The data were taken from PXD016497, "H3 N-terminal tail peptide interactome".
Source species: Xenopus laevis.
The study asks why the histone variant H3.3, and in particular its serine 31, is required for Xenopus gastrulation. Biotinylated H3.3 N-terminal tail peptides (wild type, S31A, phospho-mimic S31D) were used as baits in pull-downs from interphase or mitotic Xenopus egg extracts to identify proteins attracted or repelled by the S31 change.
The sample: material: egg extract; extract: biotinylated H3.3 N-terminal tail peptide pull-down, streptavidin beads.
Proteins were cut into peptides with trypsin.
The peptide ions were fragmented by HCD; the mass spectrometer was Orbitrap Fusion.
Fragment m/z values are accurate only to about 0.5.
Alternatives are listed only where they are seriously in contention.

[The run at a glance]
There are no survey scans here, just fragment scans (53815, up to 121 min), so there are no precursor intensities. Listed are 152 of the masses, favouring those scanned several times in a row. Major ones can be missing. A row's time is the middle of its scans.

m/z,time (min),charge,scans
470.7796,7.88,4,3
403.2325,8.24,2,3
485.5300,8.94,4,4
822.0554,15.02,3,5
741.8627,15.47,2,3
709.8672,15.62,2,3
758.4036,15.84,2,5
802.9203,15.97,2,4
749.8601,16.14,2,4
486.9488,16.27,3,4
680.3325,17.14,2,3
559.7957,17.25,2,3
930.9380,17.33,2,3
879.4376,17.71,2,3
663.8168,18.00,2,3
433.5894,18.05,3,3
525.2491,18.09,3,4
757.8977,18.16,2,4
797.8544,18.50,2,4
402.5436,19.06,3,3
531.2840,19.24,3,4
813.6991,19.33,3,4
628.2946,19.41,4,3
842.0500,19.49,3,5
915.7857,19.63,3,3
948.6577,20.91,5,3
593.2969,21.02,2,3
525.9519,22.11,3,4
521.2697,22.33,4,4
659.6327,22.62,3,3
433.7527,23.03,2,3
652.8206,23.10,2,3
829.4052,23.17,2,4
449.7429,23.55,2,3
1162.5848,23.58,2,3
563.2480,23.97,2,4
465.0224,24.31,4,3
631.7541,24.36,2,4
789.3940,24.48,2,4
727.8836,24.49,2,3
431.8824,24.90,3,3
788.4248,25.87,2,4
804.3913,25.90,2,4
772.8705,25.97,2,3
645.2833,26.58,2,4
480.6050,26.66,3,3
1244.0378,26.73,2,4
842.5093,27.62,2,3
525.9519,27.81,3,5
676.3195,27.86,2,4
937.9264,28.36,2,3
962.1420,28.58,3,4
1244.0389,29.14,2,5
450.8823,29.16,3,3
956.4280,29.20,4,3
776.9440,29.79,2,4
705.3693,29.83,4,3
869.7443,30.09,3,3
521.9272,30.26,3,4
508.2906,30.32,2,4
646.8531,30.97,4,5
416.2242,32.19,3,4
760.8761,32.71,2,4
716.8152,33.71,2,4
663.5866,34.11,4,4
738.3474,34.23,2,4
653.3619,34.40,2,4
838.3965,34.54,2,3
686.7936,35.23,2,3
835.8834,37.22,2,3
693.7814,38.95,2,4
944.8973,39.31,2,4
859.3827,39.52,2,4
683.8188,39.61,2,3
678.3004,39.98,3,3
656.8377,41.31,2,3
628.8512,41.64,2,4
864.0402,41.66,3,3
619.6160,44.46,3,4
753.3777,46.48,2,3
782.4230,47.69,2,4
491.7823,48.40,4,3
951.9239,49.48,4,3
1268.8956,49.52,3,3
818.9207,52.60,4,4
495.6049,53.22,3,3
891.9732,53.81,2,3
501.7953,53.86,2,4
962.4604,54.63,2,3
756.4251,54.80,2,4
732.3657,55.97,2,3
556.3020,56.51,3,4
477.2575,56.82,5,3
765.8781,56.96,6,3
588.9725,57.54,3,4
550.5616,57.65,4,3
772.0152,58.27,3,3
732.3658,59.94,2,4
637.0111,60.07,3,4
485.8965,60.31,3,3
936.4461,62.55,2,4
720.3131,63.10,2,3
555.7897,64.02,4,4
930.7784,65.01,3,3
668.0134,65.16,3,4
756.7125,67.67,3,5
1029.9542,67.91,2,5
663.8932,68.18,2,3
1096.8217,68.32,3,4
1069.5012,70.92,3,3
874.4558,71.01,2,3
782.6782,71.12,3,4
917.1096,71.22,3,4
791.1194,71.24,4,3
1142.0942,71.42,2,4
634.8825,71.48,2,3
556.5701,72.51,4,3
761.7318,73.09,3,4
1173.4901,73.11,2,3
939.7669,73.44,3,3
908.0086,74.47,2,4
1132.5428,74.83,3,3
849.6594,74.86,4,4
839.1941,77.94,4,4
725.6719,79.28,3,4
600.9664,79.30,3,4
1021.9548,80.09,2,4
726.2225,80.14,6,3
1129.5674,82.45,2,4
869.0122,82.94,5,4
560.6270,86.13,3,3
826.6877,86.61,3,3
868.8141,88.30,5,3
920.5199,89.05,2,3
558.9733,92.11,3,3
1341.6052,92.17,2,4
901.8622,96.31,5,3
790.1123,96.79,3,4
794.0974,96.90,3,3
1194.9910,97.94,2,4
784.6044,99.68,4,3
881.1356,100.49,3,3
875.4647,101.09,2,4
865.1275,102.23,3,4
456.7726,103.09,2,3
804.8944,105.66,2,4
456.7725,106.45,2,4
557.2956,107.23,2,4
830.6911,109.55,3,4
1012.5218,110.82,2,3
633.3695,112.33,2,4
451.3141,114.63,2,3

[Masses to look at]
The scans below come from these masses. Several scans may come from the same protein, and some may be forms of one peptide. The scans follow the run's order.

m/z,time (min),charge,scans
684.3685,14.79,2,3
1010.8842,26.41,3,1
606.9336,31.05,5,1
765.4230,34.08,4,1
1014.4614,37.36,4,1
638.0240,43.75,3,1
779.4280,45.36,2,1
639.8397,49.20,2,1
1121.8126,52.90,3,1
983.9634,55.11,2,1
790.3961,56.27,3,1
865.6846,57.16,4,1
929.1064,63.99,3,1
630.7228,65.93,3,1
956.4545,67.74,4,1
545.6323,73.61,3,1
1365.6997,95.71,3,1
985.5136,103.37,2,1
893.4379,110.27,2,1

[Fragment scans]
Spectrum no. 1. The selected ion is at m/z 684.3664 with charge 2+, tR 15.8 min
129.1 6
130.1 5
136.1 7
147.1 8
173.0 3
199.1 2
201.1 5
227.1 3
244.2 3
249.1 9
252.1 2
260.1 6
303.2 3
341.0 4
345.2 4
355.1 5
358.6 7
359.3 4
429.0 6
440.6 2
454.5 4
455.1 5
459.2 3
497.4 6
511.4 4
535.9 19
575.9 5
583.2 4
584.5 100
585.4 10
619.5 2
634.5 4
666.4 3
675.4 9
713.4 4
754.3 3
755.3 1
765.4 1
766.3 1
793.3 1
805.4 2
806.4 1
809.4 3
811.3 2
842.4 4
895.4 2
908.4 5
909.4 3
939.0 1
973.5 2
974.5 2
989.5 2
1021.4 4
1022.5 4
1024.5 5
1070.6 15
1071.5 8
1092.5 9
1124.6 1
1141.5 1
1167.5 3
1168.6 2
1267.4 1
Interpretation: EAPPMEKPEVIK
Assignment confidence: confident
Assigned peaks: {"584.5": "y10 2+", "535.9": "y9 2+", "1070.6": "y9", "675.4": "precursor-H2O 2+", "1071.5": "y9 isotope", "147.1": "y1", "129.1": "y1-H2O", "260.1": "y2", "201.1": "b2", "359.3": "y3", "713.4": "y6", "842.4": "y7", "173.0": "a2", "1167.5": "y10", "1168.6": "y10 isotope", "765.4": "b7-H2O"}

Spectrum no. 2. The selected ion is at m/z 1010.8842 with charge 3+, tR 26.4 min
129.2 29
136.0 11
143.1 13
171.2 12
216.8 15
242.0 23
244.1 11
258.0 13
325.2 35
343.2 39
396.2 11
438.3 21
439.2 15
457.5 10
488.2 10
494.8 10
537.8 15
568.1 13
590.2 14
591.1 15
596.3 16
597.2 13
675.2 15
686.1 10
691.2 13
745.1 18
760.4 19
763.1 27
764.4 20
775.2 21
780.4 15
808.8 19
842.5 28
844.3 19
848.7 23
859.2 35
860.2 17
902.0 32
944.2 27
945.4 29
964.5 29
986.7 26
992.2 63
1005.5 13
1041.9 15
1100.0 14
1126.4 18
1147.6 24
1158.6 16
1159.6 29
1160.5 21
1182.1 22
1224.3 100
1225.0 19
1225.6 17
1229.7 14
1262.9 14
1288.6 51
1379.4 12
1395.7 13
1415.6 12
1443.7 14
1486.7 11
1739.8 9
Interpretation: AVATIKPAHVLQEKEEQHQIAISAYQK
Assignment confidence: confident
Assigned peaks: {"1224.3": "y21 2+", "1288.6": "y22 2+", "343.2": "b4", "859.2": "y22 3+", "325.2": "b4-H2O", "242.0": "b3", "438.3": "y3", "808.8": "b15 2+", "1126.4": "b20 2+", "1158.6": "y10", "596.3": "y5", "780.4": "y7", "1229.7": "b12", "143.1": "a2", "1395.7": "y24 2+", "1005.5": "b18 2+", "1415.6": "y12", "171.2": "b2", "136.0": "Y immonium", "1486.7": "b14", "494.8": "b10 2+"}

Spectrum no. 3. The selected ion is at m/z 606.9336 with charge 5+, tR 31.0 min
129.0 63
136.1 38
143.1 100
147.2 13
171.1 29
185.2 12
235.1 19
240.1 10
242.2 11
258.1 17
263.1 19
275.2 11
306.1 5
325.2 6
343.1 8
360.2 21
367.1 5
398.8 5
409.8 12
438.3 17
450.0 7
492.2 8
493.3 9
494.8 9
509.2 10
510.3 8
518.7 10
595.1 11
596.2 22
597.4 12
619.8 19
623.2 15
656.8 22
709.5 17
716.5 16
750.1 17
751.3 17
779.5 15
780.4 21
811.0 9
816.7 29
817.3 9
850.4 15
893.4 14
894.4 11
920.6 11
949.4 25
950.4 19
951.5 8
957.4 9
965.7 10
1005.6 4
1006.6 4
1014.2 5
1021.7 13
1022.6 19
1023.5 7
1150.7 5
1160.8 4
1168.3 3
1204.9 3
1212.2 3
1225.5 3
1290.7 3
Same neutral mass as scan 2, at another charge, but 5 min later. Recurring here: scan 2's b2, b3, b4, b10 2+, b18 2+, y3, y5 and y7.
Interpretation: AVATIKPAHVLQEKEEQHQIAISAYQK
Assignment confidence: confident
Assigned peaks: {"143.1": "a2", "129.0": "y1-H2O", "136.1": "Y immonium", "171.1": "b2", "816.7": "y21 3+", "596.2": "y5", "780.4": "y7", "438.3": "y3", "709.5": "y6", "751.3": "b20 3+", "258.1": "y2-NH3", "893.4": "y8", "147.2": "y1", "1021.7": "y9", "275.2": "y2", "242.2": "b3", "965.7": "y16 2+", "509.2": "y4", "494.8": "b10 2+", "343.1": "b4", "492.2": "y4-NH3", "325.2": "b4-H2O", "1005.6": "b18 2+"}

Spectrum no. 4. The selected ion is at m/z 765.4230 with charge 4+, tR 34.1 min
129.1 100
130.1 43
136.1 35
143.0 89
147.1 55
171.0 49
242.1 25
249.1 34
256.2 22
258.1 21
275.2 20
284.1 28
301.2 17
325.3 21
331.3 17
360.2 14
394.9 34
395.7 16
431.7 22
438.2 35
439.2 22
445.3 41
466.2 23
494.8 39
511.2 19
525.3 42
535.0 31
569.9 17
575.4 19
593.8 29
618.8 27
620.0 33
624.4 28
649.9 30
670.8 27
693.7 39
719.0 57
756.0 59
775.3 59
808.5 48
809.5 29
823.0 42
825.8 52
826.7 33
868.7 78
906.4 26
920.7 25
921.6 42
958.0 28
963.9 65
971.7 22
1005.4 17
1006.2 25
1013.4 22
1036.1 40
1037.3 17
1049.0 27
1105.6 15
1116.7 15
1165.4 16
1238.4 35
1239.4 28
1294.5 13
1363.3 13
Interpretation: AVATIKPAHVLQEKEEQHQIAIVSYQK
Assignment confidence: confident
Assigned peaks: {"129.1": "y1-H2O", "143.0": "a2", "868.7": "y22 3+", "147.1": "y1", "825.8": "y21 3+", "171.0": "b2", "808.5": "y7", "525.3": "y4", "921.6": "y8", "445.3": "b9 2+", "1036.1": "y17 2+", "494.8": "b10 2+", "438.2": "y3", "1238.4": "y21 2+", "136.1": "Y immonium", "593.8": "y10 2+", "809.5": "y7 isotope", "624.4": "y5", "670.8": "b18 3+ or b13-H2O 2+", "906.4": "y23 3+ or y15-H2O 2+", "242.1": "b3", "971.7": "b10-NH3 or b26 3+", "325.3": "b4-H2O", "258.1": "y2-NH3", "275.2": "y2", "1005.4": "b18 2+"}

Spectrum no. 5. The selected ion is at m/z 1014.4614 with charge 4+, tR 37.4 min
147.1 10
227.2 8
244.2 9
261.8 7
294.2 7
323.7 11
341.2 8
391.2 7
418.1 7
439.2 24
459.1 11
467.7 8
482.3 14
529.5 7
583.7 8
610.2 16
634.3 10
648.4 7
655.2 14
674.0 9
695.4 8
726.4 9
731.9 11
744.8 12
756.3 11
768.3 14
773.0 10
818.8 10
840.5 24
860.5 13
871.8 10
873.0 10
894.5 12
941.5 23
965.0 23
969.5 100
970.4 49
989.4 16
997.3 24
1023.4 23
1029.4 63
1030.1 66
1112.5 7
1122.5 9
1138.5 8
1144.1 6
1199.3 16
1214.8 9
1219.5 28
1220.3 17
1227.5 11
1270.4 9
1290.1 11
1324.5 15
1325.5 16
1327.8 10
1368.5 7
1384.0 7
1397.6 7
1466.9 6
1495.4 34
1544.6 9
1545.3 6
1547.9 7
Interpretation: RLVLEDNEPPEDGDEEQQQNGEDKAPTSNADSELSAK
Assignment confidence: fairly confident
Assigned peaks: {"969.5": "b8", "1029.4": "y29 3+", "970.4": "b8 isotope", "1495.4": "y28 2+", "1219.5": "y12", "997.3": "y28 3+", "840.5": "b7", "941.5": "a8", "965.0": "y27 3+", "610.2": "y12 2+", "1324.5": "y25 2+", "482.3": "b4", "860.5": "y17 2+", "634.3": "y6", "147.1": "y1", "726.4": "b6", "1122.5": "y11", "341.2": "a3", "467.7": "y9 2+", "418.1": "y4"}

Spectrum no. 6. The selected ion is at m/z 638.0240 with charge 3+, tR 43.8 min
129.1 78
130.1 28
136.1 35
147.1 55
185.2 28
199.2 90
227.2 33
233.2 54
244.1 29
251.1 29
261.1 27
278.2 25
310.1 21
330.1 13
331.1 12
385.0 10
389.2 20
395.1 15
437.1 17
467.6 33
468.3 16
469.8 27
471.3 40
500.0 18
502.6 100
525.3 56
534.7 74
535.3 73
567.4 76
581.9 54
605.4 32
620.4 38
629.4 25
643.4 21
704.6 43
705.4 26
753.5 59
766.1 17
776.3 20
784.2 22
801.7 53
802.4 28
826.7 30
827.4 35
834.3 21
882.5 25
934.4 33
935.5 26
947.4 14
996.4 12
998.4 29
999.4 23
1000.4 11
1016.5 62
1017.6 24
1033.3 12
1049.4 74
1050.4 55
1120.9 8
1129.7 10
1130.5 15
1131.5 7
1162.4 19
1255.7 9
Interpretation: ESLSASLNHKKDVIELK selected as M+1
Assignment confidence: doubtful
Not ruled out: EKLMPGQEATNLLLNIK - doubtful
More than one peptide fits the precursor and some of the fragments.
Assigned peaks under the best match: {"199.2": "b2-H2O", "129.1": "y1-H2O", "534.7": "b10 2+", "525.3": "b10-H2O 2+", "147.1": "y1", "826.7": "b15 2+", "802.4": "b8", "389.2": "y3", "330.1": "b3"}

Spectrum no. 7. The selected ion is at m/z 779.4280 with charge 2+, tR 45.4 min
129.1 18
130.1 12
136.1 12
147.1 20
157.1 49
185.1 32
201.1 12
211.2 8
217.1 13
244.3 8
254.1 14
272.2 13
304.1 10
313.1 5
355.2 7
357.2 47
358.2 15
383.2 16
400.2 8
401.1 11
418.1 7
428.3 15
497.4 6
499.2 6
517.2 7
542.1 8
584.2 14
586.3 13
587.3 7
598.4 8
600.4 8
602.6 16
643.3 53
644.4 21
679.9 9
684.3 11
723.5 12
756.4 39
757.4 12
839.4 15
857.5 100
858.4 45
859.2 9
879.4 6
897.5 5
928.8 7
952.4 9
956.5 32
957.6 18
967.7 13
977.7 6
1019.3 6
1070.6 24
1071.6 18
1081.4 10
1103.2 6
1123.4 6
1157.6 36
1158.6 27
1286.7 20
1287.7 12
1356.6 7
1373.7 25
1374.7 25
Interpretation: ALSESNVTLGGTAPIK
Assignment confidence: confident
Assigned peaks: {"857.5": "y9", "643.3": "y7", "157.1": "a2", "357.2": "y3", "858.4": "y9 isotope", "756.4": "y8", "1157.6": "y12", "956.5": "y10", "185.1": "b2", "1158.6": "y12 isotope", "1373.7": "y14", "1374.7": "y14 isotope", "1070.6": "y11", "644.4": "y7 isotope", "147.1": "y1", "1286.7": "y13", "957.6": "y10 isotope", "129.1": "y1-H2O", "1071.6": "y11 isotope", "383.2": "b4-H2O", "428.3": "y4", "358.2": "y3 isotope", "839.4": "y9-H2O", "254.1": "b3-H2O", "584.2": "b6-H2O", "272.2": "b3", "586.3": "y6", "757.4": "y8 isotope", "1287.7": "y13 isotope", "684.3": "b7-NH3", "401.1": "b4", "1356.6": "y14-NH3", "587.3": "y6 isotope", "897.5": "b9-H2O"}

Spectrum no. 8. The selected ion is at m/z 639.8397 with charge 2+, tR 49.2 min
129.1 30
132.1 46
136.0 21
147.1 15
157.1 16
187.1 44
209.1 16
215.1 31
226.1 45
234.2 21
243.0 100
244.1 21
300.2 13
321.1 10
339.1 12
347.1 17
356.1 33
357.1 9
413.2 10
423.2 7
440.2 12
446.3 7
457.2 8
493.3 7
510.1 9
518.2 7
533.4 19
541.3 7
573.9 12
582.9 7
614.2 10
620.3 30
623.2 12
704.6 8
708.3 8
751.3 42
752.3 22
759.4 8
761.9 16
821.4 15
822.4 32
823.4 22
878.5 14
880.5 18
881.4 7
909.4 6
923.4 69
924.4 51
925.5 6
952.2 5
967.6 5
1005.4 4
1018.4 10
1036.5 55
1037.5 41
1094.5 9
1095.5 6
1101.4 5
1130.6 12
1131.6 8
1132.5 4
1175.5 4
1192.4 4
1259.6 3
Interpretation: NQLTAMSSVLSK
Assignment confidence: confident
Assigned peaks: {"243.0": "b2", "923.4": "y9", "1036.5": "y10", "924.4": "y9 isotope", "226.1": "b2-NH3", "751.3": "y7", "1037.5": "y10 isotope", "356.1": "b3", "822.4": "y8", "215.1": "a2", "129.1": "y1-H2O", "620.3": "y6", "752.3": "y7 isotope", "823.4": "y8 isotope", "234.2": "y2", "533.4": "y5", "347.1": "y3", "147.1": "y1", "339.1": "b3-NH3", "440.2": "b4-NH3", "573.9": "y11-H2O 2+", "1018.4": "y10-H2O", "357.1": "b3 isotope", "457.2": "b4", "446.3": "y4", "582.9": "y11 2+", "1132.5": "b11"}

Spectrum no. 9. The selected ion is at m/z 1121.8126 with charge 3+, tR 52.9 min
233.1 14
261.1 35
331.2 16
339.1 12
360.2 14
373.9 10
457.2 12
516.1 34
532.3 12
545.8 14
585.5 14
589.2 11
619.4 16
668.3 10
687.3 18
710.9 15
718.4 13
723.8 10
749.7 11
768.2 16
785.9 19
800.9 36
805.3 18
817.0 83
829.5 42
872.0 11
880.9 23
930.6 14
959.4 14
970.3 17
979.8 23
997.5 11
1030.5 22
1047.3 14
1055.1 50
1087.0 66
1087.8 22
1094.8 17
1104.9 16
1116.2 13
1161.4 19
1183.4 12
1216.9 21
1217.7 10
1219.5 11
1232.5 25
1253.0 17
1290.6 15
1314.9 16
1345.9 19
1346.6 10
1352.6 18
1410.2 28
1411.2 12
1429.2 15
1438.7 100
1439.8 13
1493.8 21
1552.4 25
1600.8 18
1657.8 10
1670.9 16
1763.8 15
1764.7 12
Interpretation: MEVQGEEENEDDVVQPDEDCIGVQTEDRR
Assignment confidence: confident
Assigned peaks: {"1438.7": "y25 2+", "817.0": "y14 2+", "261.1": "b2", "1410.2": "y24 2+", "1552.4": "y27 2+", "880.9": "y15 2+", "979.8": "y17 2+", "1216.9": "y21 2+", "1493.8": "y26-H2O 2+", "1345.9": "y23 2+", "1094.8": "b19 2+ or y19 2+", "331.2": "y2", "710.9": "y12 2+", "1290.6": "b11", "930.6": "y16 2+", "233.1": "a2", "360.2": "b3", "1116.2": "precursor-H2O 3+", "872.0": "y15-H2O 2+"}

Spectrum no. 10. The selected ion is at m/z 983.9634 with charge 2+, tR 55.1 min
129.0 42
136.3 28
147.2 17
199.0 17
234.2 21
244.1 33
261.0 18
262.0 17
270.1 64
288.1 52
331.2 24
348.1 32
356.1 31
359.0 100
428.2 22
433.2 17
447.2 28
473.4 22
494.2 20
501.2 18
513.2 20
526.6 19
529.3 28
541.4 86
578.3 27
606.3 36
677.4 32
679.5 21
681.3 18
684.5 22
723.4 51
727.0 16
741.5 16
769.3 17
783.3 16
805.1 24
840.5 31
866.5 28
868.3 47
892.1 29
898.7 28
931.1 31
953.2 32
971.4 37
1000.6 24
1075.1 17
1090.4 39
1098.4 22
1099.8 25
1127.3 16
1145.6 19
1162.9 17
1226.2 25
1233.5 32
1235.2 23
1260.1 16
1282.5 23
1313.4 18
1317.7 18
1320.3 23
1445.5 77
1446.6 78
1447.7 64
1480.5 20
Interpretation: DTAAYPEEHLYVMVNSK
Assignment confidence: confident
Assigned peaks: {"359.0": "b4", "1446.6": "y12 isotope", "1445.5": "y12", "270.1": "b3-H2O", "288.1": "b3", "723.4": "y12 2+", "129.0": "y1-H2O", "1090.4": "y9", "677.4": "y6", "953.2": "y8", "348.1": "y3", "840.5": "y7 or y14 2+", "447.2": "y4", "578.3": "y5", "805.1": "y13 2+", "234.2": "y2", "494.2": "a5", "199.0": "b2-H2O", "147.2": "y1", "1127.3": "b10"}

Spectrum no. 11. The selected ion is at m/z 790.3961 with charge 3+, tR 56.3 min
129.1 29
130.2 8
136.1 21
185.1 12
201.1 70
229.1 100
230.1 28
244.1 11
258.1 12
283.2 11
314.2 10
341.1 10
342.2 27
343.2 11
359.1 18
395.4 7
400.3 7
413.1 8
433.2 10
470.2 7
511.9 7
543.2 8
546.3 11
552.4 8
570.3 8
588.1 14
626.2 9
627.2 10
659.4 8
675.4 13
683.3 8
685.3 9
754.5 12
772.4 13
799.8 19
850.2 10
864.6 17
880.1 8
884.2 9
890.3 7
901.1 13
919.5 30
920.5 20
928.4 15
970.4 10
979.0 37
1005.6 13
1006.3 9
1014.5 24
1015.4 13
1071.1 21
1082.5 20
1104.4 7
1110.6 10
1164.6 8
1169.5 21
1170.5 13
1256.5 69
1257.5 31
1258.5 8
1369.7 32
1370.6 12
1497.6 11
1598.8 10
Interpretation: VEIATQETQISSYEDELSKAK
Assignment confidence: confident
Assigned peaks: {"229.1": "b2", "201.1": "a2", "1256.5": "y11", "979.0": "y17 2+", "1369.7": "y12", "1257.5": "y11 isotope", "919.5": "y8", "129.1": "y1-H2O", "342.2": "b3", "1014.5": "y18 2+", "1169.5": "y10", "1071.1": "y19 2+", "136.1": "Y immonium", "920.5": "y8 isotope", "1082.5": "y9", "799.8": "y14 2+", "864.6": "y15 2+", "928.4": "y16 2+", "772.4": "y7-H2O", "1005.6": "y18-H2O 2+", "675.4": "y6", "1170.5": "y10 isotope", "1370.6": "y12 isotope", "1497.6": "y13", "546.3": "y5", "433.2": "y4", "314.2": "a3", "970.4": "y17-NH3 2+ or y17-H2O 2+", "1598.8": "y14", "685.3": "y12 2+", "413.1": "b4"}

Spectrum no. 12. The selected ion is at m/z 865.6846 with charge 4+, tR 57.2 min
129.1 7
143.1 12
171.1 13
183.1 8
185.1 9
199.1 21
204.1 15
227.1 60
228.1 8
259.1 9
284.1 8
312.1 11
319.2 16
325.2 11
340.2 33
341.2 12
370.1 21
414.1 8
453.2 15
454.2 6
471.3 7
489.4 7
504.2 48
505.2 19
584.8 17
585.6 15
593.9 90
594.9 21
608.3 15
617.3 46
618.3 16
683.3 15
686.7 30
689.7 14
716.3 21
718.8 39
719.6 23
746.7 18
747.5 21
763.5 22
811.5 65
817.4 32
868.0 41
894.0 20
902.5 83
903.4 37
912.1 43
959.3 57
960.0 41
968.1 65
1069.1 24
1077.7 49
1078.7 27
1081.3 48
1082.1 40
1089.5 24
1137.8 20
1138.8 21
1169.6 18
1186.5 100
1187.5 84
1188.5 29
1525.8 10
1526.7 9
Interpretation: AVLGNKEHQSENGQEISLPELPSGQTVIGQDGK
Assignment confidence: fairly confident
Assigned peaks: {"1186.5": "y12", "593.9": "y12 2+", "1187.5": "y12 isotope", "902.5": "b17-H2O 2+", "968.1": "b18 2+", "811.5": "b15 2+", "1081.3": "b20 2+", "504.2": "y5", "617.3": "y6", "868.0": "b16 2+", "817.4": "y8", "1089.5": "y11", "763.5": "y15 2+", "716.3": "y7", "1137.8": "b21 2+", "505.2": "y5 isotope", "746.7": "b14 2+", "1169.6": "y12-NH3", "618.3": "y6 isotope", "319.2": "y3", "683.3": "b13 2+", "204.1": "y2", "171.1": "b2", "143.1": "a2", "1525.8": "y15", "1526.7": "y15 isotope", "284.1": "b3", "489.4": "b9 2+", "129.1": "y1-H2O"}

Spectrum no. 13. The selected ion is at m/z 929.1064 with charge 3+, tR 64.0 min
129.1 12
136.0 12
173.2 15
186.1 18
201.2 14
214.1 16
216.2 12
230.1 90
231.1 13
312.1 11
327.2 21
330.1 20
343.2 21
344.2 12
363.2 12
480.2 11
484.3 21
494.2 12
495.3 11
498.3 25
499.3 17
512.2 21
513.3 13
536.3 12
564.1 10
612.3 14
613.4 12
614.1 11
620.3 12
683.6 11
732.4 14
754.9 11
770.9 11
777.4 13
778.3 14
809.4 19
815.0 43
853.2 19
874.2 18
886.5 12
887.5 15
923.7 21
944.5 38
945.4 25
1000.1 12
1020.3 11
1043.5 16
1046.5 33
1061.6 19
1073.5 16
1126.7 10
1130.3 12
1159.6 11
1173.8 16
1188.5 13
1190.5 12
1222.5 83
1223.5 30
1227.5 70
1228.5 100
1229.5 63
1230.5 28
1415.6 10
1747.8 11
Interpretation: TQLPSNNNAVYETYFHQLESGSSAK
Assignment confidence: confident
Assigned peaks: {"230.1": "b2", "1222.5": "y22 2+", "815.0": "y22 3+", "923.7": "y16 2+", "343.2": "b3", "874.2": "y15 2+", "1043.5": "y10", "1073.5": "y19 2+", "1173.8": "y21 2+", "201.2": "y2-NH3", "778.3": "y8", "1130.3": "y20 2+", "129.1": "y1-H2O", "536.3": "y6", "136.0": "Y immonium", "1190.5": "y11"}

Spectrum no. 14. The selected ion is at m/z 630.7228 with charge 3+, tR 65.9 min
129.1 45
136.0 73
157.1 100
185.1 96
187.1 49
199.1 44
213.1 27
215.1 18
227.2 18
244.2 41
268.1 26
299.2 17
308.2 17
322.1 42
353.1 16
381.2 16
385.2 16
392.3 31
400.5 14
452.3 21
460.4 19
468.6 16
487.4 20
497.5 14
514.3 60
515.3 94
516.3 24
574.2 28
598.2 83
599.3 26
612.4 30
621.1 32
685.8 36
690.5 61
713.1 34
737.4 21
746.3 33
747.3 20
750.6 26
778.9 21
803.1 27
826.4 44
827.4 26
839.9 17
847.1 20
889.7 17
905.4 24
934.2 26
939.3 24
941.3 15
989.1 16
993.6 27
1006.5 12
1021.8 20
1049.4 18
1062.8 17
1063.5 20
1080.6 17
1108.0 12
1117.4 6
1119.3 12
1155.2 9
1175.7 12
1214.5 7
Interpretation: LATLLGLQSPPNRVGLIK
Assignment confidence: fairly confident
Assigned peaks: {"157.1": "a2", "185.1": "b2", "187.1": "y3 2+", "129.1": "y1-H2O", "746.3": "y14 2+", "803.1": "y15 2+", "993.6": "y9", "268.1": "b3-H2O", "750.6": "b15-H2O 2+", "460.4": "y13 3+", "1080.6": "y10", "381.2": "b4-H2O", "497.5": "y9 2+", "400.5": "y7 2+"}

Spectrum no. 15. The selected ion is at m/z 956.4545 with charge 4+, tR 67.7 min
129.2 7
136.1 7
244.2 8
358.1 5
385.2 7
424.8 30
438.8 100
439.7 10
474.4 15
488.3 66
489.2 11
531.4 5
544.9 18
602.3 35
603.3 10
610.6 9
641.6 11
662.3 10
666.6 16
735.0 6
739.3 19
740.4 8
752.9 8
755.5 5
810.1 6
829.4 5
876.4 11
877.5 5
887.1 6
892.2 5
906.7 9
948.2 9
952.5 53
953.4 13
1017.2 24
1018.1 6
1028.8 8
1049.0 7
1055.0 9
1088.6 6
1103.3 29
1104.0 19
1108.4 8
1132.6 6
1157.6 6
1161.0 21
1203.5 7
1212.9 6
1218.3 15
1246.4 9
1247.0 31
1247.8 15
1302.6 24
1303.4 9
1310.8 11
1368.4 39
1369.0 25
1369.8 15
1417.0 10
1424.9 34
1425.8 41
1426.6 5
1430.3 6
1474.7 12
Interpretation: RVEPQEHVIDQGDDGDNFYVIDRGQYDIFVQR
Assignment confidence: confident
Assigned peaks: {"438.8": "b7 2+", "488.3": "b8 2+", "1368.4": "y23 2+", "602.3": "b10 2+", "1424.9": "y24 2+", "1247.0": "y21 2+", "1103.3": "y18 2+", "1369.0": "b24-H2O 2+", "1017.2": "y16 2+", "1161.0": "y19 2+", "739.3": "b6", "544.9": "b9 2+", "666.6": "b11 2+", "1218.3": "y20 2+", "1310.8": "y22 2+", "641.6": "y10 2+", "876.4": "b7", "662.3": "y5", "610.6": "b5", "740.4": "b6 isotope", "136.1": "Y immonium", "129.2": "a1", "1203.5": "b10", "1088.6": "b9", "1157.6": "b20 2+", "755.5": "y12 2+", "877.5": "b7 isotope", "531.4": "y4-H2O"}

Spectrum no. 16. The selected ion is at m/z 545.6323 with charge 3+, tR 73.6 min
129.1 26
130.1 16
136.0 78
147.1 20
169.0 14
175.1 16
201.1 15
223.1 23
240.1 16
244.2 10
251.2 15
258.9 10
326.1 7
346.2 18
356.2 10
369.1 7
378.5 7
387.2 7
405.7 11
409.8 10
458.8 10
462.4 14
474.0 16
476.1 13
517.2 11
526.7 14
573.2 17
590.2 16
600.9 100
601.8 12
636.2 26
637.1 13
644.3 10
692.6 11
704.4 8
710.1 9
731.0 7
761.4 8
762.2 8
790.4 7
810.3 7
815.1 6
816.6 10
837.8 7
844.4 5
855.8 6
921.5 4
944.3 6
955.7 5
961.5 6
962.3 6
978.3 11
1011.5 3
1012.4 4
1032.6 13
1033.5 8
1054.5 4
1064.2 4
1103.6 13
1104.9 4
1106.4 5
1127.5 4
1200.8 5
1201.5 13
Interpretation: YSLAPAAEELKALMK
Assignment confidence: confident
Assigned peaks: {"600.9": "y11 2+", "136.0": "Y immonium", "636.2": "y12 2+", "129.1": "y1-H2O", "223.1": "a2", "147.1": "y1", "346.2": "b3-H2O", "573.2": "y5-NH3", "251.2": "b2", "462.4": "y4", "1032.6": "y9", "1103.6": "y10", "517.2": "y9 2+", "1033.5": "y9 isotope", "961.5": "y8", "1200.8": "y11"}

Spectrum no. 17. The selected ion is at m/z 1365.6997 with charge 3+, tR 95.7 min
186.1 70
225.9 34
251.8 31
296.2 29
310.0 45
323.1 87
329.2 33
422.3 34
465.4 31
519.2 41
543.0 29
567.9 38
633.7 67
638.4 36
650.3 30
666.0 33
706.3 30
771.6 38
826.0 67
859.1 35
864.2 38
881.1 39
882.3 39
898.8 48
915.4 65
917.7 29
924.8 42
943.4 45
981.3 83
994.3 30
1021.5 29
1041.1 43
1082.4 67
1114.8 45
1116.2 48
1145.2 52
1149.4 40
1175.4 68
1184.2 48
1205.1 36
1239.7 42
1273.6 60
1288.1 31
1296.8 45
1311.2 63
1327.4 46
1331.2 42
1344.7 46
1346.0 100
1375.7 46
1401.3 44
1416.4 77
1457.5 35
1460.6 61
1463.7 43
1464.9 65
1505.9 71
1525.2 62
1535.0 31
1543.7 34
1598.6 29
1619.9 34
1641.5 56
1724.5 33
Interpretation: no confident match

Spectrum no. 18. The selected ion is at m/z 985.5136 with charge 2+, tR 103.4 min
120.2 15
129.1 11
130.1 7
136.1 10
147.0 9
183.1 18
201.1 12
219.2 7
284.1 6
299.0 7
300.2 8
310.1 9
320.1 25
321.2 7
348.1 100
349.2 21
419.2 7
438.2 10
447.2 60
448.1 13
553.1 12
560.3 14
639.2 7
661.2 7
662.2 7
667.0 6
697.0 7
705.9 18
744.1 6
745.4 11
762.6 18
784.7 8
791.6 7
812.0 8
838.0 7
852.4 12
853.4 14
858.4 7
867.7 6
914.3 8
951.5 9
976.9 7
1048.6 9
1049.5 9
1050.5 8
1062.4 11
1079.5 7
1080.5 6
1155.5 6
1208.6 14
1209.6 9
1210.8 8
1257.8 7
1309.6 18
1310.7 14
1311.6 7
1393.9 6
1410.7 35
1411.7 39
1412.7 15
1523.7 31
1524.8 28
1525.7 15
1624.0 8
Interpretation: [Acetyl]-SAFVITTEQVWLDKYK
Assignment confidence: confident
Assigned peaks: {"348.1": "b3", "447.2": "b4", "1410.7": "y11", "1523.7": "y12", "1524.8": "y12 isotope", "320.1": "a3", "183.1": "b2-H2O", "762.6": "y12 2+", "705.9": "y11 2+", "1309.6": "y10", "120.2": "F immonium", "560.3": "b5", "1208.6": "y9", "1310.7": "y10 isotope", "448.1": "b4 isotope", "852.4": "y6", "553.1": "y4", "201.1": "b2", "129.1": "y1-H2O", "1062.4": "y8-NH3", "438.2": "y3", "136.1": "Y immonium", "951.5": "y7", "310.1": "y2", "1209.6": "y9 isotope", "147.0": "y1", "812.0": "y13 2+", "697.0": "y11-H2O 2+", "1079.5": "y8", "661.2": "b6", "419.2": "a4", "1080.5": "y8 isotope"}

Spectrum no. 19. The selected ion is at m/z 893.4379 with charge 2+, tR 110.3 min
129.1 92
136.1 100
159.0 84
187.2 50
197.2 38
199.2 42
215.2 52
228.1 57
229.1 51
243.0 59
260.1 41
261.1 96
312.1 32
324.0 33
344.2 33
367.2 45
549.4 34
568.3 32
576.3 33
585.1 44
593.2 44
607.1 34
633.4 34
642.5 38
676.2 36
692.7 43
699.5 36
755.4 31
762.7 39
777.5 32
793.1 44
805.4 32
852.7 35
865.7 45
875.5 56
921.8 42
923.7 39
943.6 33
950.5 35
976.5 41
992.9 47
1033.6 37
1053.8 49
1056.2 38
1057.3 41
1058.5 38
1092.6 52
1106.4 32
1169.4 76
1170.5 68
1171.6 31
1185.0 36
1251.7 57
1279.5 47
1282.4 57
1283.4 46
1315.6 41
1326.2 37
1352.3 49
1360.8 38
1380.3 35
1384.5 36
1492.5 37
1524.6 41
Interpretation: not identified

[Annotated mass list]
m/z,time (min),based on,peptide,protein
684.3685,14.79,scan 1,EAPPMEKPEVIK,rps15
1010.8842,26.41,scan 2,AVATIKPAHVLQEKEEQHQIAISAYQK,eif3a
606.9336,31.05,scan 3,AVATIKPAHVLQEKEEQHQIAISAYQK,eif3a
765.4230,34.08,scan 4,AVATIKPAHVLQEKEEQHQIAIVSYQK,a variant or close relative of eif3a
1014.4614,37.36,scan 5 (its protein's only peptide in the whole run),RLVLEDNEPPEDGDEEQQQNGEDKAPTSNADSELSAK,efhd1.L (rests on one peptide)
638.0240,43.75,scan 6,ESLSASLNHKKDVIELK selected as M+1 (only a guess),-
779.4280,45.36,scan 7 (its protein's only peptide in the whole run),ALSESNVTLGGTAPIK,a variant or close relative of tmem214-a (rests on one peptide)
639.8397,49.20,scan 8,NQLTAMSSVLSK,a variant or close relative of eif3a
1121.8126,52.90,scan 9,MEVQGEEENEDDVVQPDEDCIGVQTEDRR,pex14.L
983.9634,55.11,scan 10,DTAAYPEEHLYVMVNSK,clns1a
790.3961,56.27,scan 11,VEIATQETQISSYEDELSKAK,eps15.S
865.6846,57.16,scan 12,AVLGNKEHQSENGQEISLPELPSGQTVIGQDGK,siva1.S
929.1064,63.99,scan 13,TQLPSNNNAVYETYFHQLESGSSAK,eps15.S
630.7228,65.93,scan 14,LATLLGLQSPPNRVGLIK,eif3a
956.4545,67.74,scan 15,RVEPQEHVIDQGDDGDNFYVIDRGQYDIFVQR,cAMP-dependent protein kinase type II-alpha regulatory subunit (A0A974D396)
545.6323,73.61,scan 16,YSLAPAAEELKALMK,pgk1.L
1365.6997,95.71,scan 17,no label,-
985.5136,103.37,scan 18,[Acetyl]-SAFVITTEQVWLDKYK,eef1d
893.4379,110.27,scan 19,no label,-

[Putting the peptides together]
- Scans 2, 3, 4, 8 and 14: 4 peptides of Eukaryotic translation initiation factor 3 subunit A (eif3a, A2VD00) or of its close relatives.
- Scans 11 and 13: 2 peptides of Epidermal growth factor receptor substrate 15 isoform X1 (eps15.S, A0A8J0V6Y6). These scans cover residues 8-32 and 469-489 of its 972 residues.